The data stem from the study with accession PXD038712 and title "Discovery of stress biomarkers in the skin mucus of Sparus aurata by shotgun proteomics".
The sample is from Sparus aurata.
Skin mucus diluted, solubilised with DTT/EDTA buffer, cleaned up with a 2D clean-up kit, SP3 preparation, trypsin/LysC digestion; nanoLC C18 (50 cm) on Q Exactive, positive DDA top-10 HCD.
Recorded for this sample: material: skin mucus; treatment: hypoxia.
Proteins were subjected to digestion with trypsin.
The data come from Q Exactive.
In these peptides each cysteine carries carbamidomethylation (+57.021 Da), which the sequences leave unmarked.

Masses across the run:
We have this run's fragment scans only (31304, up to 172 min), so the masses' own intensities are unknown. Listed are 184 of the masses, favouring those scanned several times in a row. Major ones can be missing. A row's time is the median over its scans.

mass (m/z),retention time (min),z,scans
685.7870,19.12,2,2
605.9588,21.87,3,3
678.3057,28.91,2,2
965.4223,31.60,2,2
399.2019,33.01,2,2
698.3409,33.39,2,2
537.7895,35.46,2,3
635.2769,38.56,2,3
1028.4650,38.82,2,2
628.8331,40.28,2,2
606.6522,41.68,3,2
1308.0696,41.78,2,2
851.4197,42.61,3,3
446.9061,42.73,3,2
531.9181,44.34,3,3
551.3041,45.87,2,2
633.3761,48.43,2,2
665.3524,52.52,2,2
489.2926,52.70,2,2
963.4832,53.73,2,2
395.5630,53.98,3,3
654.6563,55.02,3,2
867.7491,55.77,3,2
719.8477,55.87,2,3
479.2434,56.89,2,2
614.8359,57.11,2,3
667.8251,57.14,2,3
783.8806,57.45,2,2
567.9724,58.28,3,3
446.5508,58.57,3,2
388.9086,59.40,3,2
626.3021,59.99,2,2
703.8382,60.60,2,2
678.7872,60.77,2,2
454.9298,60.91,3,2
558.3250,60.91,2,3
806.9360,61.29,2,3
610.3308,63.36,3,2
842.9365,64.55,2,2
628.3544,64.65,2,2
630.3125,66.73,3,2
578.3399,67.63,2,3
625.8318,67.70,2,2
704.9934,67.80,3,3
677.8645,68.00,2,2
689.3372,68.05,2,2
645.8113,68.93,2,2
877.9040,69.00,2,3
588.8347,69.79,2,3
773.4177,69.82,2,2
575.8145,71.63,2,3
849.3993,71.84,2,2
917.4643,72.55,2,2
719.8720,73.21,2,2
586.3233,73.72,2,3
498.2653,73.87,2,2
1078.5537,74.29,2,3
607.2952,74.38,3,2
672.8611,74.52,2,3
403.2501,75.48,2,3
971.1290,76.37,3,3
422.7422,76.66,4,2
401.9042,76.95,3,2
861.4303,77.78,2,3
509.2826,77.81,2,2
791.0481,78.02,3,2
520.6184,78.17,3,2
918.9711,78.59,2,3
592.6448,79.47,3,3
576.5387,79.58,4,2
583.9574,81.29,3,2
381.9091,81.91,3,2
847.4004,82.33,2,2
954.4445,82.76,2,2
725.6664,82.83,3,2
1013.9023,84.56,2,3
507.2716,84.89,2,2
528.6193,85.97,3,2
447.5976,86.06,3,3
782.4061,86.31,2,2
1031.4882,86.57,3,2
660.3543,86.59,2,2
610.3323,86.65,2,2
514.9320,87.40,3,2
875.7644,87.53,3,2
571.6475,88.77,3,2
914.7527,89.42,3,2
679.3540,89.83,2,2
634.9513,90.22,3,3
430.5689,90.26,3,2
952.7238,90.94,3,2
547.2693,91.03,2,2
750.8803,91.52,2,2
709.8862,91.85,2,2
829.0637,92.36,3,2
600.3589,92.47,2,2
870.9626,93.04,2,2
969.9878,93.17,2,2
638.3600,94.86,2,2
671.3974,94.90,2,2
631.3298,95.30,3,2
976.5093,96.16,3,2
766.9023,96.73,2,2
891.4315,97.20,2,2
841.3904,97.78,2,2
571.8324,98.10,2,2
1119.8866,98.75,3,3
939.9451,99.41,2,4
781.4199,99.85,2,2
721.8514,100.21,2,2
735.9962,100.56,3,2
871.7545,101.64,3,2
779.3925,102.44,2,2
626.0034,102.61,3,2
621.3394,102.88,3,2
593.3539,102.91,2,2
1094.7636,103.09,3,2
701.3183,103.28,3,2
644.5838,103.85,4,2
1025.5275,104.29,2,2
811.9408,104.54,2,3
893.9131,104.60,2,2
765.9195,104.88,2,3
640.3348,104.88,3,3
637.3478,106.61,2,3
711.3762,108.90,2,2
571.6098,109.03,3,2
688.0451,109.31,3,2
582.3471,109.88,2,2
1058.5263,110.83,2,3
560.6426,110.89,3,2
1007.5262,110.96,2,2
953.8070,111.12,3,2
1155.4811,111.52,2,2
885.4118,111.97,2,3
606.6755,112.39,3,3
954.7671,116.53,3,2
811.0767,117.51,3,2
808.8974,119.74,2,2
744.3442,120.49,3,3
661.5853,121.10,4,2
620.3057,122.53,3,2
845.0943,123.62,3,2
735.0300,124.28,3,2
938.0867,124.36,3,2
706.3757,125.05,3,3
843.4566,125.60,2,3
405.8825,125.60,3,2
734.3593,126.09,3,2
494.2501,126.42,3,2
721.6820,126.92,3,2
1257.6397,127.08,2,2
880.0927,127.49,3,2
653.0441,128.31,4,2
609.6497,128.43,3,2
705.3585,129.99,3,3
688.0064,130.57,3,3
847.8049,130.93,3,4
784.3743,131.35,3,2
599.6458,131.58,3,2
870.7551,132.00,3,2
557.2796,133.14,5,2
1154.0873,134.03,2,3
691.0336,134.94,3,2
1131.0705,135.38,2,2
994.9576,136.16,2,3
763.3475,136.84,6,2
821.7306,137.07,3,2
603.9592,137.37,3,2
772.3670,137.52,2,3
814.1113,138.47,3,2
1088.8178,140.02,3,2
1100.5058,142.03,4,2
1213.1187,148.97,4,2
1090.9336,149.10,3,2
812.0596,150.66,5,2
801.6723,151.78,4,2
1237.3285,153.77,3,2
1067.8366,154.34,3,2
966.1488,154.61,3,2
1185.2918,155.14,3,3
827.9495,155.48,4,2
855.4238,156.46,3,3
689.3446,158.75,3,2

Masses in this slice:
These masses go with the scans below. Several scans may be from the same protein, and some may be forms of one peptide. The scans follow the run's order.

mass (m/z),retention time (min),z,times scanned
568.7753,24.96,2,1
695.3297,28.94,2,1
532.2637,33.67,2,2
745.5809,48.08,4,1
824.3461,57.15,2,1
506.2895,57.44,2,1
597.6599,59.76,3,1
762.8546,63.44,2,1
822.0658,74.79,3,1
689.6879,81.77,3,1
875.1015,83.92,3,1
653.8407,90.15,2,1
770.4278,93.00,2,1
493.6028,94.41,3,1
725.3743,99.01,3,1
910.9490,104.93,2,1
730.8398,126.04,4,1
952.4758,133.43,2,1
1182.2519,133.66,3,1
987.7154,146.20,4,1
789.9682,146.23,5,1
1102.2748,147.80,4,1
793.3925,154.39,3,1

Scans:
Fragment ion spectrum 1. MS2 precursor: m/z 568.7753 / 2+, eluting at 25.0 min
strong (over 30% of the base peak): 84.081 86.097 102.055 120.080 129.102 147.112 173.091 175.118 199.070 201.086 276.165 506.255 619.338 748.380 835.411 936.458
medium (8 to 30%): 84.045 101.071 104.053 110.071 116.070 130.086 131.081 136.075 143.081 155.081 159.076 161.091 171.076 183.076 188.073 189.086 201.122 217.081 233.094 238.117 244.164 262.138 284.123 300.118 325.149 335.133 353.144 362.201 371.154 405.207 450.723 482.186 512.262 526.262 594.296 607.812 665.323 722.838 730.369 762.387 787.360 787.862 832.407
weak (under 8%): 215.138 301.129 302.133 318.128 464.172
Peptide: EATSELTETR
Probability correct: 99%
Protein: Keratin 18a, tandem duplicate 2 (LOC115584439, A0A671U814) (or a close relative)
Peak identities: E-H2O immonium at 84.045, L/I immonium at 86.097, a1 at 102.055, internal TS-CO at 161.091, internal TS-H2O at 171.076, a2 at 173.091, y1 at 175.118, b2-H2O at 183.076, internal TS at 189.086, internal SE-H2O at 199.070, b2 at 201.086, internal LT at 215.138, internal SE at 217.081, y2 at 276.165, b3-H2O at 284.123, internal TSE-H2O at 300.118, b3 at 302.133, internal TSE at 318.128, b4-H2O at 371.154, y3 at 405.207, y4 at 506.255, y5 at 619.338, y6-H2O at 730.369, y6 at 748.380, y7 at 835.411, y8 at 936.458

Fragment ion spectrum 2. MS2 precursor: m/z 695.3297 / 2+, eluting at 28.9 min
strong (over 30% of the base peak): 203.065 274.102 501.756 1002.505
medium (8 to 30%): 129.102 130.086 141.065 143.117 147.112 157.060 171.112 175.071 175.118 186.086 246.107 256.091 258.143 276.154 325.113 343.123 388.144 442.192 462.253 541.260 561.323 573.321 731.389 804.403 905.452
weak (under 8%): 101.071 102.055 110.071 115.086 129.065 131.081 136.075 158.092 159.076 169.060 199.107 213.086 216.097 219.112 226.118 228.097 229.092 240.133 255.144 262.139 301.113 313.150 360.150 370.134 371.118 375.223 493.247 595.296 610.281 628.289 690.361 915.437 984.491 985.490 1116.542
Peptide: SDANPTNEVSVEK
Probability correct: 99%
Protein: Haptoglobin (hp, A0A1Z1ED51)
Peak identities: E immonium at 102.055, y1-H2O at 129.102, y1-NH3 at 130.086, y1 at 147.112, internal AN-CO at 158.092, internal PT-CO at 171.112, a2 at 175.071, internal AN at 186.086, internal PT at 199.107, b2 at 203.065, internal TN at 216.097, a3 at 246.107, b3-H2O at 256.091, y2-H2O at 258.143, b3 at 274.102, y2 at 276.154, internal DAN at 301.113, internal NPT at 313.150, a4 at 360.150, b4-H2O at 370.134, b4-NH3 at 371.118, y3 at 375.223, b4 at 388.144, internal PTNE at 442.192, y4 at 462.253, y9-NH3++ at 493.247, y9++ at 501.756, internal PTNEV at 541.260, y5 at 561.323, internal PTNEVS at 628.289, y6 at 690.361, y7 at 804.403, y8 at 905.452, y9-H2O at 984.491, y9-H2O isotope at 985.490, y9 at 1002.505, y10 at 1116.542

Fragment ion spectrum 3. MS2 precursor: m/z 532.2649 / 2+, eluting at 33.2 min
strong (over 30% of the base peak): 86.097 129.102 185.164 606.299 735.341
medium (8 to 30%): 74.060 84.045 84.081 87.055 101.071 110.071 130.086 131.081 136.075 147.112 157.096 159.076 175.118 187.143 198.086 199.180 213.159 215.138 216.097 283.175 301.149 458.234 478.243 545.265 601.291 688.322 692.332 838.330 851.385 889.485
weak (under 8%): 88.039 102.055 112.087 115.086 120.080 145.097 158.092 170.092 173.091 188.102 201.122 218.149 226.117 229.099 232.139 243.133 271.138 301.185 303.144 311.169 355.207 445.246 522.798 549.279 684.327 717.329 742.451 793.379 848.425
Peptide: GGTLEGAATMR
Probability correct: 98%
Protein: Complement component C9 (c9, A0A671XHX8)
Peak identities: T immonium at 74.060, E-H2O immonium at 84.045, L/I immonium at 86.097, a2 at 87.055, E immonium at 102.055, R-NH3 immonium at 112.087, y1-NH3 at 158.092, y1 at 175.118, a3 at 188.102, b3-H2O at 198.086, b3 at 216.097, internal GAAT at 301.149, b4-H2O at 311.169, y4 at 478.243, y5 at 549.279, y6 at 606.299, y7-H2O at 717.329, y7 at 735.341, y8 at 848.425

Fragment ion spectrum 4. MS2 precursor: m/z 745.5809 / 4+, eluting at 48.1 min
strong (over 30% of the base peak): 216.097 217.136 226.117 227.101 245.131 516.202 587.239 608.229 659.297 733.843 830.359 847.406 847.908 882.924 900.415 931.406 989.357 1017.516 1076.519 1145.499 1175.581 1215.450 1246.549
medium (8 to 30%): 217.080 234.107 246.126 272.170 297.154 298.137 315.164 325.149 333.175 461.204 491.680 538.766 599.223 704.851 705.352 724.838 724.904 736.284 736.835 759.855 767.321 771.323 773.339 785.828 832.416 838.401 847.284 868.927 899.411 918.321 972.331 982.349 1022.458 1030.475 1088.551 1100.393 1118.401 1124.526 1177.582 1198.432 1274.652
Peptide: RDEDAPSKPQPSASLGGAPEAADDHMDTN
Probability correct: 90%
Protein: Ubiquitin carboxyl-terminal hydrolase 4 (usp4, A0A671VQB3)
Peak identities: y2-H2O at 216.097, y2-NH3 at 217.080, internal GAP at 226.117, y2 at 234.107, internal APE at 298.137, internal SLGG at 315.164, b4 at 516.202, b5 at 587.239, y5-H2O at 599.223, y11++ at 608.229, b14-H2O++ at 724.838, b14++ at 733.843, b7 at 771.323, b17-H2O++ at 838.401, y7 at 847.284, b17++ at 847.406, b17++ isotope at 847.908, b18++ at 882.924, b8 at 899.411, y8 at 918.321, y9-NH3 at 972.331, y9 at 989.357, y10-H2O at 1100.393, y10 at 1118.401, b10 at 1124.526, y11-NH3 at 1198.432, y11 at 1215.450

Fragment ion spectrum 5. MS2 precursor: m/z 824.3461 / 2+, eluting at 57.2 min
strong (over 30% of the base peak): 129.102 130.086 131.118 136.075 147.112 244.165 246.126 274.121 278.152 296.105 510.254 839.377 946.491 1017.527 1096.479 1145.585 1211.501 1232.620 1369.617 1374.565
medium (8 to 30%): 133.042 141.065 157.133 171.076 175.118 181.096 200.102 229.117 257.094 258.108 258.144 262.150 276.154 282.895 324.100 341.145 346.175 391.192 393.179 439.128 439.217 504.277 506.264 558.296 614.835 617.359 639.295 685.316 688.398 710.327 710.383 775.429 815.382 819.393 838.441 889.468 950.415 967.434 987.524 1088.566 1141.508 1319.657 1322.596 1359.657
Peptide: LCYDEQEAEAYEK
Probability correct: 99%
Protein: Ubiquitin carboxyl-terminal hydrolase 4 (usp4, A0A671VQB3)
Peak identities: y1-H2O at 129.102, y1-NH3 at 130.086, C(cam) immonium at 133.042, Y immonium at 136.075, y1 at 147.112, a2 at 246.126, y2-H2O at 258.144, b2 at 274.121, y2 at 276.154, internal CYD at 439.128, y3 at 439.217, y4 at 510.254, y5 at 639.295, y6 at 710.327, y7 at 839.377, y8-NH3 at 950.415, y8 at 967.434, y9 at 1096.479, y10 at 1211.501, y11 at 1374.565

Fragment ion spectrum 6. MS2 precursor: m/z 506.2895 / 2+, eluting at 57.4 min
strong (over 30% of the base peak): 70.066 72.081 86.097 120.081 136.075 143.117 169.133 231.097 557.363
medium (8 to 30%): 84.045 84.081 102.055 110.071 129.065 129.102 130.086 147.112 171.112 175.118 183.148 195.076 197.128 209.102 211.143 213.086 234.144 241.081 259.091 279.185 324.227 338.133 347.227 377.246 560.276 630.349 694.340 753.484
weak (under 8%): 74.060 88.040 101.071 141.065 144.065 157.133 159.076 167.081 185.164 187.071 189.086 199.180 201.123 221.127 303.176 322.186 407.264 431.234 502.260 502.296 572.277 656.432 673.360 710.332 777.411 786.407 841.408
Peptide: EEPVPLISK
Probability correct: 99%
Protein: Nascent polypeptide associated complex subunit alpha (ptges3b, A0A671VWV0)
Peak identities: P immonium at 70.066, V immonium at 72.081, E-H2O immonium at 84.045, K-NH3 immonium at 84.081, L/I immonium at 86.097, a1 at 102.055, y1-H2O at 129.102, y1-NH3 at 130.086, y1 at 147.112, internal PV-CO at 169.133, internal PL-CO at 183.148, internal PV at 197.128, internal IS at 201.123, internal PL at 211.143, a2 at 231.097, y2 at 234.144, b2-H2O at 241.081, b2 at 259.091, y5++ at 279.185, internal PLI at 324.227, b3-H2O at 338.133, y3 at 347.227, y7++ at 377.246, internal PVPL at 407.264, y5 at 557.363, y6 at 656.432, y7 at 753.484
Probably mixed in: AHISFSPTLEQQR (3+), giving y1 at 175.118, b2 at 209.102, y2 at 303.176, b3 at 322.186, y3 at 431.234, y4 at 560.276, y5 at 673.360

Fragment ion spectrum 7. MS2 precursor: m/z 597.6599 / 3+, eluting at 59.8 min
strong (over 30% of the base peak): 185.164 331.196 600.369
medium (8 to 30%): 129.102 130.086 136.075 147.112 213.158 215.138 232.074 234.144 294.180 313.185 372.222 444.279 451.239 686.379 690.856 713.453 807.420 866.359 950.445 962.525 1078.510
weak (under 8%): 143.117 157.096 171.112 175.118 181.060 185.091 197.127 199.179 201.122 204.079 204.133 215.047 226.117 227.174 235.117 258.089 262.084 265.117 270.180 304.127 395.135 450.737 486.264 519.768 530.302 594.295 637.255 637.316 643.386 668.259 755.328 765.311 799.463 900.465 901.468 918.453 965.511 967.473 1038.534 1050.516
Peptide: LVTPHGESEQIGVIPSK
Probability correct: 99%
Protein: Discs large MAGUK scaffold protein 3 (DLG3, A0A671UMS3)
Peak identities: y1-H2O at 129.102, y1-NH3 at 130.086, internal IG-CO at 143.117, y1 at 147.112, y3-H2O++ at 157.096, internal IG at 171.112, internal PS at 185.091, a2 at 185.164, internal VT at 201.122, b2 at 213.158, y2 at 234.144, internal PH at 235.117, internal IGV at 270.180, y3-H2O at 313.185, y3 at 331.196, y4 at 444.279, b5-H2O at 530.302, y6 at 600.369, internal PHGESE at 637.255, y13++ at 690.856, y7 at 713.453, b9 at 950.445, a10 at 1050.516, b10 at 1078.510

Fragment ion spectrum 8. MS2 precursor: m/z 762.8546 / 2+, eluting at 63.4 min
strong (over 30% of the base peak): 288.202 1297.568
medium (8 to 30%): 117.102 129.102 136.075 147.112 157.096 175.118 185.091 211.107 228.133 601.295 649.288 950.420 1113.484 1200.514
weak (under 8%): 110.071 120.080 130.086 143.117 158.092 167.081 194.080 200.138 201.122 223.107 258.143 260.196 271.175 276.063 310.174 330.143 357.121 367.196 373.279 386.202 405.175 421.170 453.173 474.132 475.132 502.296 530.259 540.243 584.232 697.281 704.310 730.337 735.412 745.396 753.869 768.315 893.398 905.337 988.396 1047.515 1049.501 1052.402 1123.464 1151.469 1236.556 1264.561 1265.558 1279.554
Peptide: VQPSYGYEAYGYK
Probability correct: 99%
Protein: Uncharacterized LOC115575854 (LOC115575854, A0A671XHW8)
Peak identities: y1-H2O at 129.102, y1-NH3 at 130.086, Y immonium at 136.075, y1 at 147.112, a2 at 200.138, b2-NH3 at 211.107, b2 at 228.133, y2 at 310.174, y3 at 367.196, internal PSYG at 405.175, internal GYEA at 421.170, y4 at 530.259, y5 at 601.295, y11++ at 649.288, internal PSYGYE at 697.281, y12-H2O++ at 704.310, y6 at 730.337, y7 at 893.398, y8 at 950.420, y9 at 1113.484, y10 at 1200.514, y11-H2O at 1279.554, y11 at 1297.568
Probably mixed in: RTECENDFVLIK (2+), giving y2 at 260.196, y3 at 373.279, b7 at 905.337, b8 at 1052.402, b9 at 1151.469, b10 at 1264.561

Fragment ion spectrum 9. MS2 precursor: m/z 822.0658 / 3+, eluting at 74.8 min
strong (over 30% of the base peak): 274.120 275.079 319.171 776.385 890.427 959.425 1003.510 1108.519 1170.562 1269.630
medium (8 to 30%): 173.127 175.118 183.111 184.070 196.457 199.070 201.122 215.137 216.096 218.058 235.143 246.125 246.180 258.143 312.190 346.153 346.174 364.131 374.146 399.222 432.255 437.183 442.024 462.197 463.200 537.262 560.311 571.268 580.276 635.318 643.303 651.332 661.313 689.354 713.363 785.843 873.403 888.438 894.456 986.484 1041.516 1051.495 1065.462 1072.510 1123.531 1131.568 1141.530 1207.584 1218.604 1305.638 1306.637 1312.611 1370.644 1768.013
Peptide: TPISPSSSSDLSSSQLNSEQLGSR
Probability correct: 99%
Protein: Formin homology 2 domain containing 1 (FHOD1, A0A671UMW4)
Peak identities: y1 at 175.118, internal LGS at 258.143, b3 at 312.190, y3 at 319.171, b4 at 399.222, y4 at 432.255, y5 at 560.311, y6 at 689.354, y7 at 776.385, y8-NH3 at 873.403, y8 at 890.427, b10 at 959.425, y9-NH3 at 986.484, y9 at 1003.510, b11 at 1072.510, y10 at 1131.568, b12-H2O at 1141.530, y11 at 1218.604, y12 at 1305.638, y12 isotope at 1306.637

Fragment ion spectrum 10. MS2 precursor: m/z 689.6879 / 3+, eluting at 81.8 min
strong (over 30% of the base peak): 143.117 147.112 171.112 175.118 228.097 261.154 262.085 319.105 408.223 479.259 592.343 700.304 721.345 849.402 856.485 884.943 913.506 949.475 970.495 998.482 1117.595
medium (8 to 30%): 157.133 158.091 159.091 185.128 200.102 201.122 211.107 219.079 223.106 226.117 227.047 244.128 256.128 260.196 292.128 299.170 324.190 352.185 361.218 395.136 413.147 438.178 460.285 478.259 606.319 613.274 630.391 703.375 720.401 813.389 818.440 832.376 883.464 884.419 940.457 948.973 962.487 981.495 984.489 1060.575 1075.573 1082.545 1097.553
Peptide: VAQGVREEEVSYQLAFNK
Probability correct: 99%
Protein: Exocyst complex component 1 (EXOC1, A0A671TT04)
Peak identities: a2 at 143.117, y1 at 147.112, b2 at 171.112, y2-NH3 at 244.128, y2 at 261.154, b3 at 299.170, y3 at 408.223, y4 at 479.259, y5 at 592.343, y6-NH3 at 703.375, y6 at 720.401, y7 at 883.464, y15++ at 884.943, y16-NH3++ at 940.457, y16++ at 948.973, y16++ isotope at 949.475, y8 at 970.495, y17++ at 984.489, b9 at 998.482, b10 at 1097.553

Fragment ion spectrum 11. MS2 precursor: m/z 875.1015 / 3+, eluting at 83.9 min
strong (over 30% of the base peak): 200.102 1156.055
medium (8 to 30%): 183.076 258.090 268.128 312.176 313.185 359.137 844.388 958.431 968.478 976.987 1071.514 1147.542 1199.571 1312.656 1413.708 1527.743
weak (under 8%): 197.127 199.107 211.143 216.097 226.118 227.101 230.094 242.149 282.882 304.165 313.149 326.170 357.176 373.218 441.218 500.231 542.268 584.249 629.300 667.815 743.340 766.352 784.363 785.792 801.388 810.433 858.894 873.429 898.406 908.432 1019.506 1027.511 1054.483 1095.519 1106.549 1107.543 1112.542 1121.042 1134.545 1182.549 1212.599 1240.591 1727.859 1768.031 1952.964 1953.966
Peptide: AQIPCTPQSLNTLQLNTNSTEHR
Probability correct: 99%
Protein: THO complex 6 (THOC6, A0A671WFV7)
Peak identities: b2-NH3 at 183.076, internal TP at 199.107, b2 at 200.102, internal IP at 211.143, internal QS at 216.097, internal PQ at 226.118, internal PC-CO at 230.094, internal QI at 242.149, internal PC at 258.090, y2 at 312.176, internal PQS at 313.149, b3 at 313.185, internal PCT at 359.137, y3 at 441.218, y4 at 542.268, internal PCTPQ at 584.249, y5 at 629.300, y6 at 743.340, y7 at 844.388, y8 at 958.431, y17-NH3++ at 968.478, y17++ at 976.987, y18++ at 1027.511, y9-NH3 at 1054.483, y9 at 1071.514, y20-NH3++ at 1147.542, y20++ at 1156.055, y10-NH3 at 1182.549, y10 at 1199.571, y21++ at 1212.599, y11 at 1312.656, y12 at 1413.708, y13 at 1527.743, y15 at 1727.859, y17 at 1952.964, y17 isotope at 1953.966

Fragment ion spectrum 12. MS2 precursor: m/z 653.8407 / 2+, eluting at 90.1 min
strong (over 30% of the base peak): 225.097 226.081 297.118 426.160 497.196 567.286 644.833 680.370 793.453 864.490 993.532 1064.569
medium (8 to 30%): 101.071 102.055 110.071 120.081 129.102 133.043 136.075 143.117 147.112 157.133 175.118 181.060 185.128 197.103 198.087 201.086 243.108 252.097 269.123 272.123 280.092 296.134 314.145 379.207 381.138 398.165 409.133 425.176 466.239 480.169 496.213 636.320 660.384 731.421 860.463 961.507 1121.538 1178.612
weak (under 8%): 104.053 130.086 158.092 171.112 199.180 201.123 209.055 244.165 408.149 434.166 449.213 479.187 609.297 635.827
Peptide: QNAEAILTSGFR
Probability correct: 99%
Protein: Uncharacterized LOC115575854 (LOC115575854, A0A671XHW8)
Peak identities: a1 at 101.071, E immonium at 102.055, F immonium at 120.081, internal AI-CO at 157.133, y1-NH3 at 158.092, y1 at 175.118, internal AI at 185.128, internal AE at 201.086, b2-H2O at 225.097, b2-NH3 at 226.081, b2 at 243.108, internal AEA at 272.123, b3-H2O at 296.134, b3-NH3 at 297.118, b3 at 314.145, y3 at 379.207, b4-H2O at 425.176, b4-NH3 at 426.160, y4-NH3 at 449.213, y4 at 466.239, b5-H2O at 496.213, b5-NH3 at 497.196, y5 at 567.286, b6-H2O at 609.297, precursor-H2O++ at 644.833, y6 at 680.370, y7 at 793.453, y8 at 864.490, y9 at 993.532, y10 at 1064.569, y11 at 1178.612

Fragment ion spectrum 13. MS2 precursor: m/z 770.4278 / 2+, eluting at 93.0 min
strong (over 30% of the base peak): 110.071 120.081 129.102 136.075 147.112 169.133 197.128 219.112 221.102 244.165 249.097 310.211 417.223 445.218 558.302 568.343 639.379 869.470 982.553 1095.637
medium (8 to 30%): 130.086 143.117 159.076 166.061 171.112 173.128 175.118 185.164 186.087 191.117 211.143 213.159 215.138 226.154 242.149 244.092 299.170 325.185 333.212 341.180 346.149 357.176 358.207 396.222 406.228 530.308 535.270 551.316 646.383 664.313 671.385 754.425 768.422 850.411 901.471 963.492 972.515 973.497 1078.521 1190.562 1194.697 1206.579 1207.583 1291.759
Peptide: unidentified

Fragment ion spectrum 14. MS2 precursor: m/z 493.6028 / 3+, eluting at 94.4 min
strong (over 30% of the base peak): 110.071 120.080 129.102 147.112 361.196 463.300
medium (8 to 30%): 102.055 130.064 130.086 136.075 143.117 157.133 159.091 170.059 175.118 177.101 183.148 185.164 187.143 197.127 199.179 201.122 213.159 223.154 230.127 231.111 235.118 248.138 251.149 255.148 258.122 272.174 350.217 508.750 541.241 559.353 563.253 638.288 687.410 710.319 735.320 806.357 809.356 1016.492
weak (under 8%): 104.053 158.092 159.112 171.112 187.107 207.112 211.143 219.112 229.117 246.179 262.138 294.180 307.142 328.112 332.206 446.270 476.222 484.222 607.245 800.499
Peptide: HLVLPLAGHSFCK
Probability correct: 99%
Protein: Haptoglobin (hp, A0A1Z1ED51)
Peak identities: H immonium at 110.071, F immonium at 120.080, y1-H2O at 129.102, y1-NH3 at 130.086, y1 at 147.112, a2 at 223.154, b2 at 251.149, y2 at 307.142, b3-H2O at 332.206, b3 at 350.217, b4 at 463.300, y9++ at 508.750, y4 at 541.241, y6 at 735.320, y7 at 806.357, y9 at 1016.492

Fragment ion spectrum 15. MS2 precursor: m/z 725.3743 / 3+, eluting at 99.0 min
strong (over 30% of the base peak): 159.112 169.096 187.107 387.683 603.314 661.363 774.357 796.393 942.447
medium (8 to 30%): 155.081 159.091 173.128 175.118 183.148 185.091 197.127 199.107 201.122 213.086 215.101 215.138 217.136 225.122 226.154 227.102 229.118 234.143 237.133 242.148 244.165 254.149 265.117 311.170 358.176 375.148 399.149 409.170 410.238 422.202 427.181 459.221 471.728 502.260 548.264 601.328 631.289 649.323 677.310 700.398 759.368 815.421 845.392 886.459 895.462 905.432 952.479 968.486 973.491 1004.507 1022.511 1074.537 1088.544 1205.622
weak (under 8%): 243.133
Peptide: SVYTRSVIDPIPAPEGDAASK via the M+1 peak
Probability correct: 90%
Protein: non-specific serine/threonine protein kinase (PAK2, A0A671VHY9)
Peak identities: a2 at 159.112, b2-H2O at 169.096, b2 at 187.107, y2 at 234.143, y8++ at 387.683, internal PEGD at 399.149, y10++ at 471.728, b9-H2O++ at 502.260, y6 at 548.264, y7 at 677.310, y8 at 774.357, y9 at 845.392, y10 at 942.447, b9-NH3 at 1004.507

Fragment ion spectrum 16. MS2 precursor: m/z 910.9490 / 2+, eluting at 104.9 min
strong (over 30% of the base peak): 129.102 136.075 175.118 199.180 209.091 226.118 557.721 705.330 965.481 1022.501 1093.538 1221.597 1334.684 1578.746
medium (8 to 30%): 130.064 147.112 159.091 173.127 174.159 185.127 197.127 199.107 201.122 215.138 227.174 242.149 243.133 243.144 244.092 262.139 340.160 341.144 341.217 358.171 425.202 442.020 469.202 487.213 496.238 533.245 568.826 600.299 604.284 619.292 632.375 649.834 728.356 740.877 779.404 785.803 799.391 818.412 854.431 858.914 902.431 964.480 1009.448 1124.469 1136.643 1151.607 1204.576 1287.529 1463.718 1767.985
Peptide: NKDELQAGFITAGWDR
Probability correct: 99%
Protein: proteasome endopeptidase complex (psmb12, A0A671XGN4)
Peak identities: W immonium at 159.091, y1 at 175.118, internal IT-H2O at 197.127, internal IT at 215.138, b2-NH3 at 226.118, internal LQ at 242.149, internal EL at 243.133, b2 at 243.144, b3-H2O at 340.160, b3-NH3 at 341.144, b3 at 358.171, b4-H2O at 469.202, b4 at 487.213, y4 at 533.245, b5 at 600.299, y5 at 604.284, y6 at 705.330, b6 at 728.356, b7 at 799.391, y7 at 818.412, precursor-NH3++ at 902.431, y8 at 965.481, y9 at 1022.501, y10 at 1093.538, y11-NH3 at 1204.576, y11 at 1221.597, y12 at 1334.684, y13 at 1463.718, y14 at 1578.746

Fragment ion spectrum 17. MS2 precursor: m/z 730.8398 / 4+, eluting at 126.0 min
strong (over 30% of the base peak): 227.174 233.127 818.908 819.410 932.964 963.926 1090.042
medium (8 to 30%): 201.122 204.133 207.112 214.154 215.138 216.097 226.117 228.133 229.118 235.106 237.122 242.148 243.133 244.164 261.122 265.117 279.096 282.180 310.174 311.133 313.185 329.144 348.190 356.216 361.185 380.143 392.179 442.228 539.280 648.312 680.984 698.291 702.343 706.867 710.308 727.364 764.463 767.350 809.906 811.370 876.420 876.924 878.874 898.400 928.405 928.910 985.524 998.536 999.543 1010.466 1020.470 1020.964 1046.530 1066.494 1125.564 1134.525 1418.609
Peptide: AGPYTYDLIAVSNHYGGMGGGHYTAYGK
Probability correct: 90%
Protein: Ubiquitin carboxyl-terminal hydrolase 4 (usp4, A0A671VQB3)
Peak identities: y2 at 204.133, b3 at 226.117, y5 at 539.280, y6 at 702.343, y17++ at 878.874, y18++ at 928.405, y18++ isotope at 928.910, y19++ at 963.926, y10 at 1010.466, y20++ at 1020.470, y20++ isotope at 1020.964, y22++ at 1134.525, y14 at 1418.609

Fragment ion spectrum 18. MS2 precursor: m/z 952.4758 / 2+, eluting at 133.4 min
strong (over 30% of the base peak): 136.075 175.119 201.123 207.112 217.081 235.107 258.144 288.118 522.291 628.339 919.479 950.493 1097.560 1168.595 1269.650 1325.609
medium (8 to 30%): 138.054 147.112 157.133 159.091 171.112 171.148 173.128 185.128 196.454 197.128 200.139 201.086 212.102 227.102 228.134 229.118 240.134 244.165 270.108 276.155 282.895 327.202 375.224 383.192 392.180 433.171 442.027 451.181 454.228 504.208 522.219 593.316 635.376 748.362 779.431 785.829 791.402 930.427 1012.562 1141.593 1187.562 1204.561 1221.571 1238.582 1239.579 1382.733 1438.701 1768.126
Peptide: AYSEALTAFGNGSLFVEK
Probability correct: 99%
Protein: Pyruvate carboxylase (PC, A0A671YZ76)
Peak identities: Y immonium at 136.075, y1 at 147.112, internal AL-CO at 157.133, internal SL-CO at 173.128, internal AL at 185.128, internal EA at 201.086, internal SL at 201.123, a2 at 207.112, internal SE at 217.081, internal VE at 229.118, b2 at 235.107, y2-H2O at 258.144, internal SEA-H2O at 270.108, y2 at 276.155, internal SEA at 288.118, y3 at 375.224, b4-H2O at 433.171, b4 at 451.181, b5-H2O at 504.208, b5 at 522.219, y4 at 522.291, y5 at 635.376, y7 at 779.431, y9 at 950.493, y10 at 1097.560, y11 at 1168.595, y12 at 1269.650, y13 at 1382.733

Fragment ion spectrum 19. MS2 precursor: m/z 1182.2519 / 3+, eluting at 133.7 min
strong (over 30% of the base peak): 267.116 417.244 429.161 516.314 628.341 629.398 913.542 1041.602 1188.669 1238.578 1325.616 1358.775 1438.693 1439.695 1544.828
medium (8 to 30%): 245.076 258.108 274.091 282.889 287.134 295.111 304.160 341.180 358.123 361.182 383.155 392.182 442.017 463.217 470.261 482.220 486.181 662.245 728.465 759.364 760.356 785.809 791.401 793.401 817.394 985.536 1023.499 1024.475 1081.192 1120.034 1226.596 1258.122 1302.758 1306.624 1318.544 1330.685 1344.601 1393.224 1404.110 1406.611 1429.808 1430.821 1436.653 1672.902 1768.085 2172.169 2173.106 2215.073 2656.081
Peptide: YMSNTYEQLNKPDSTVQDAGLFQGQVLVIER via the M+1 peak
Probability correct: 50%
Lower-ranked matches: YMSNTYEQLN(deam)KPDSTVQDAGLFQGQVLVIER (30%); YMSNTYEQ(deam)LNKPDSTVQDAGLFQGQVLVIER (10%); YMSN(deam)TYEQLNKPDSTVQDAGLFQGQVLVIER (5%)
Protein: Ubiquitin carboxyl-terminal hydrolase 4 (usp4, A0A671VQB3)
Peak identities (first sequence): internal EQ at 258.108, a2 at 267.116, y2-NH3 at 287.134, b2 at 295.111, y2 at 304.160, internal KPD at 341.180, y3 at 417.244, y4 at 516.314, y5 at 629.398, y6 at 728.465, y8 at 913.542, y9 at 1041.602, y10 at 1188.669, b24++ at 1344.601, y12 at 1358.775, y13 at 1429.808, y13 isotope at 1430.821, y14 at 1544.828, y15 at 1672.902

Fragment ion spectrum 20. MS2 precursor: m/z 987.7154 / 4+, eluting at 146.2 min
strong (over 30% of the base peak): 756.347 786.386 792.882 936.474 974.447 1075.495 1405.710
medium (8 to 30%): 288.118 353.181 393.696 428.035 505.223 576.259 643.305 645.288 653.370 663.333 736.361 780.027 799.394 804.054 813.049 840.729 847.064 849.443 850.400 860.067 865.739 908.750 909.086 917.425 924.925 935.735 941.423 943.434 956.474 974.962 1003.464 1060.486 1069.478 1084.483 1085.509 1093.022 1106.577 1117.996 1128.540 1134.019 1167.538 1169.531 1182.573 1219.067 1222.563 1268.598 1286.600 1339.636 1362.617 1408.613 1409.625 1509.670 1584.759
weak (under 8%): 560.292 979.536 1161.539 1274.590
Peptide: DRPEISSPSDFEHTIHVGFDAVTGEFTGMPEQWAR via the M+2 peak
Probability correct: 90%
Protein: non-specific serine/threonine protein kinase (PAK2, A0A671VHY9)
Peak identities: internal TGE at 288.118, y6++ at 393.696, y4 at 560.292, b20+++ at 756.347, b21+++ at 780.027, y6 at 786.386, b22+++ at 813.049, b24+++ at 865.739, b25+++ at 908.750, b25+++ isotope at 909.086, y7 at 917.425, b16++ at 924.925, y8 at 974.447, y9 at 1075.495, b10 at 1084.483, b20++ at 1134.019, b21++ at 1169.531, b22++ at 1219.067, y10 at 1222.563, b25++ at 1362.617, y12 at 1408.613, y12 isotope at 1409.625, y13 at 1509.670

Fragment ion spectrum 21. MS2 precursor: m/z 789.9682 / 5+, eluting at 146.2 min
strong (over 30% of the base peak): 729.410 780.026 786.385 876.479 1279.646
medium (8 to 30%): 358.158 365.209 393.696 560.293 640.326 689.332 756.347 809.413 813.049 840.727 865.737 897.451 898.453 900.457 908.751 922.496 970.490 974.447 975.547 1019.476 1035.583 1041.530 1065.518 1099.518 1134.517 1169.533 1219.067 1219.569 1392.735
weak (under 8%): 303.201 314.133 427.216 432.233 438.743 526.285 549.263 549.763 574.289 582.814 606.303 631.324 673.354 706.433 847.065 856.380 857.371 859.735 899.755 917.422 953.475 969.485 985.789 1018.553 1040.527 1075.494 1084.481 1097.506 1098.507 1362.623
Peptide: DRPEISSPSDFEHTIHVGFDAVTGEFTGMPEQWAR
Probability correct: 90%
Protein: non-specific serine/threonine protein kinase (PAK2, A0A671VHY9)
Peak identities: y6++ at 393.696, internal PEIS at 427.216, y3 at 432.233, y4 at 560.293, y5 at 689.332, b20+++ at 756.347, b21+++ at 780.026, y6 at 786.385, b22+++ at 813.049, b24+++ at 865.737, b25+++ at 908.751, y7 at 917.422, y8 at 974.447, y9 at 1075.494, b10 at 1084.481, b21++ at 1169.533, b22++ at 1219.067, b22++ isotope at 1219.569, b25++ at 1362.623

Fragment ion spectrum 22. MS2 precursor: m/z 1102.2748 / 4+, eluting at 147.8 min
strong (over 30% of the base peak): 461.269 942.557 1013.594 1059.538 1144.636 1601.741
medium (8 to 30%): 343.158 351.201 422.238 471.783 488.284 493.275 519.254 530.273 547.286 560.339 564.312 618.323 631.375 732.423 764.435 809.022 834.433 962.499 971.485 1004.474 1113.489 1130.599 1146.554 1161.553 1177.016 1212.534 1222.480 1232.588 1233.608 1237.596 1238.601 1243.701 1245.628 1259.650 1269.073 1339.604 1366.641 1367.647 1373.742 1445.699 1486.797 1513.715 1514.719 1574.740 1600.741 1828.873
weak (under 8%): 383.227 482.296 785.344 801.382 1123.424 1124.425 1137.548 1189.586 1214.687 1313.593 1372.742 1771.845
Peptide: STFSSYDRDQSGTVEGHELQQAISAMGFNLSPQAMNVIMR via the M+3 peak
Probability correct: 55%
Protein: Sorcin-like (sri, A0A671VHP1), if the peptide is right
Peak identities: y9++ at 530.273, y7 at 834.433, y8 at 962.499, y9 at 1059.538, y10 at 1146.554, b21++ at 1177.016, b22++ at 1212.534, y11 at 1259.650, b23++ at 1269.073, b25-NH3++ at 1339.604, b38+++ at 1366.641

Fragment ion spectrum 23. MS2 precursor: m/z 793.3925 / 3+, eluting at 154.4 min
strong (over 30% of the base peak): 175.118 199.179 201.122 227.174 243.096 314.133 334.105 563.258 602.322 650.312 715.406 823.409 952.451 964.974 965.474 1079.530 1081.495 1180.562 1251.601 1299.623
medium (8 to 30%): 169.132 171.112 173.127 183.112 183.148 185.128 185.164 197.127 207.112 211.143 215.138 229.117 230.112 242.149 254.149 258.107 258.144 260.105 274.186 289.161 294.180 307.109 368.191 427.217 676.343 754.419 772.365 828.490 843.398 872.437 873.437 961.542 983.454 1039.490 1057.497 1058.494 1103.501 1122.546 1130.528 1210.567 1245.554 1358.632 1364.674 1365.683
Peptide: (ac)-AEALTTQEQLAVEEFLCEVR
Probability correct: 99%
Protein: Tyrosine-protein phosphatase non-receptor type 9 (ptpn9b, A0A671U323)
Peak identities: y1 at 175.118, b2 at 243.096, y2 at 274.186, b3 at 314.133, b4 at 427.217, y4 at 563.258, y5 at 676.343, y6 at 823.409, y7 at 952.451, y8 at 1081.495, y9 at 1180.562, y10 at 1251.601, y11 at 1364.674, y11 isotope at 1365.683

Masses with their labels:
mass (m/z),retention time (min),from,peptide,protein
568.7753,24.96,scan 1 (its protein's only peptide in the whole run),EATSELTETR,"Keratin 18a, tandem duplicate 2 (A0A671U814) (or a close relative) (rests on one peptide)"
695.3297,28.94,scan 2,SDANPTNEVSVEK,Haptoglobin (A0A1Z1ED51)
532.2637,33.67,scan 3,GGTLEGAATMR,Complement component C9 (A0A671XHX8)
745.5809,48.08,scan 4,RDEDAPSKPQPSASLGGAPEAADDHMDTN,usp4
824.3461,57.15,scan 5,LCYDEQEAEAYEK,usp4
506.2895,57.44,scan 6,EEPVPLISK,ptges3b
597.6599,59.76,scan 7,LVTPHGESEQIGVIPSK,DLG3
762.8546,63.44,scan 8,VQPSYGYEAYGYK,Uncharacterized LOC115575854 (A0A671XHW8)
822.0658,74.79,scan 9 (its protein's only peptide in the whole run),TPISPSSSSDLSSSQLNSEQLGSR,FHOD1 (rests on one peptide)
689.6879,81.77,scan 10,VAQGVREEEVSYQLAFNK,EXOC1
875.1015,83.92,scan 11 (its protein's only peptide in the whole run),AQIPCTPQSLNTLQLNTNSTEHR,THOC6 (rests on one peptide)
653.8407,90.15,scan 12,QNAEAILTSGFR,Uncharacterized LOC115575854 (A0A671XHW8)
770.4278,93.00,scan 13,unknown,-
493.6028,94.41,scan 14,HLVLPLAGHSFCK,Haptoglobin (A0A1Z1ED51)
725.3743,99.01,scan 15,SVYTRSVIDPIPAPEGDAASK via the M+1 peak,PAK2
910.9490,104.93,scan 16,NKDELQAGFITAGWDR,psmb12
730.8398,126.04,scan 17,AGPYTYDLIAVSNHYGGMGGGHYTAYGK,usp4
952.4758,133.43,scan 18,AYSEALTAFGNGSLFVEK,Pyruvate carboxylase (A0A671YZ76)
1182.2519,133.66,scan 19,YMSNTYEQLNKPDSTVQDAGLFQGQVLVIER via the M+1 peak (uncertain),usp4
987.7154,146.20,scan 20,DRPEISSPSDFEHTIHVGFDAVTGEFTGMPEQWAR via the M+2 peak,PAK2
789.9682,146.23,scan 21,DRPEISSPSDFEHTIHVGFDAVTGEFTGMPEQWAR,PAK2
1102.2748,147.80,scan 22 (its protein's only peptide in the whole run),STFSSYDRDQSGTVEGHELQQAISAMGFNLSPQAMNVIMR via the M+3 peak (uncertain),"sri, if the peptide is right (rests on one peptide)"
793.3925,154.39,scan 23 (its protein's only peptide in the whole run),(ac)-AEALTTQEQLAVEEFLCEVR,ptpn9b (rests on one peptide)

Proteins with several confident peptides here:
- Scans 2 and 14: 2 peptides of Haptoglobin (hp, A0A1Z1ED51). These scans cover residues 120-132 and 203-215 of its 319 residues.
- Scans 4, 5, 17 and 19: 4 peptides of Ubiquitin carboxyl-terminal hydrolase 4 (usp4, A0A671VQB3). These scans cover residues 204-234, 815-827, 925-952 and 988-1016 of its 1016 residues.
- Scans 8 and 12: 2 peptides of Uncharacterized LOC115575854 (LOC115575854, A0A671XHW8). These scans cover residues 71-82 and 183-195 of its 195 residues.
- Scans 15, 20 and 21: 2 peptides of non-specific serine/threonine protein kinase (PAK2, A0A671VHY9). These scans cover residues 69-103 and 188-208 of its 517 residues.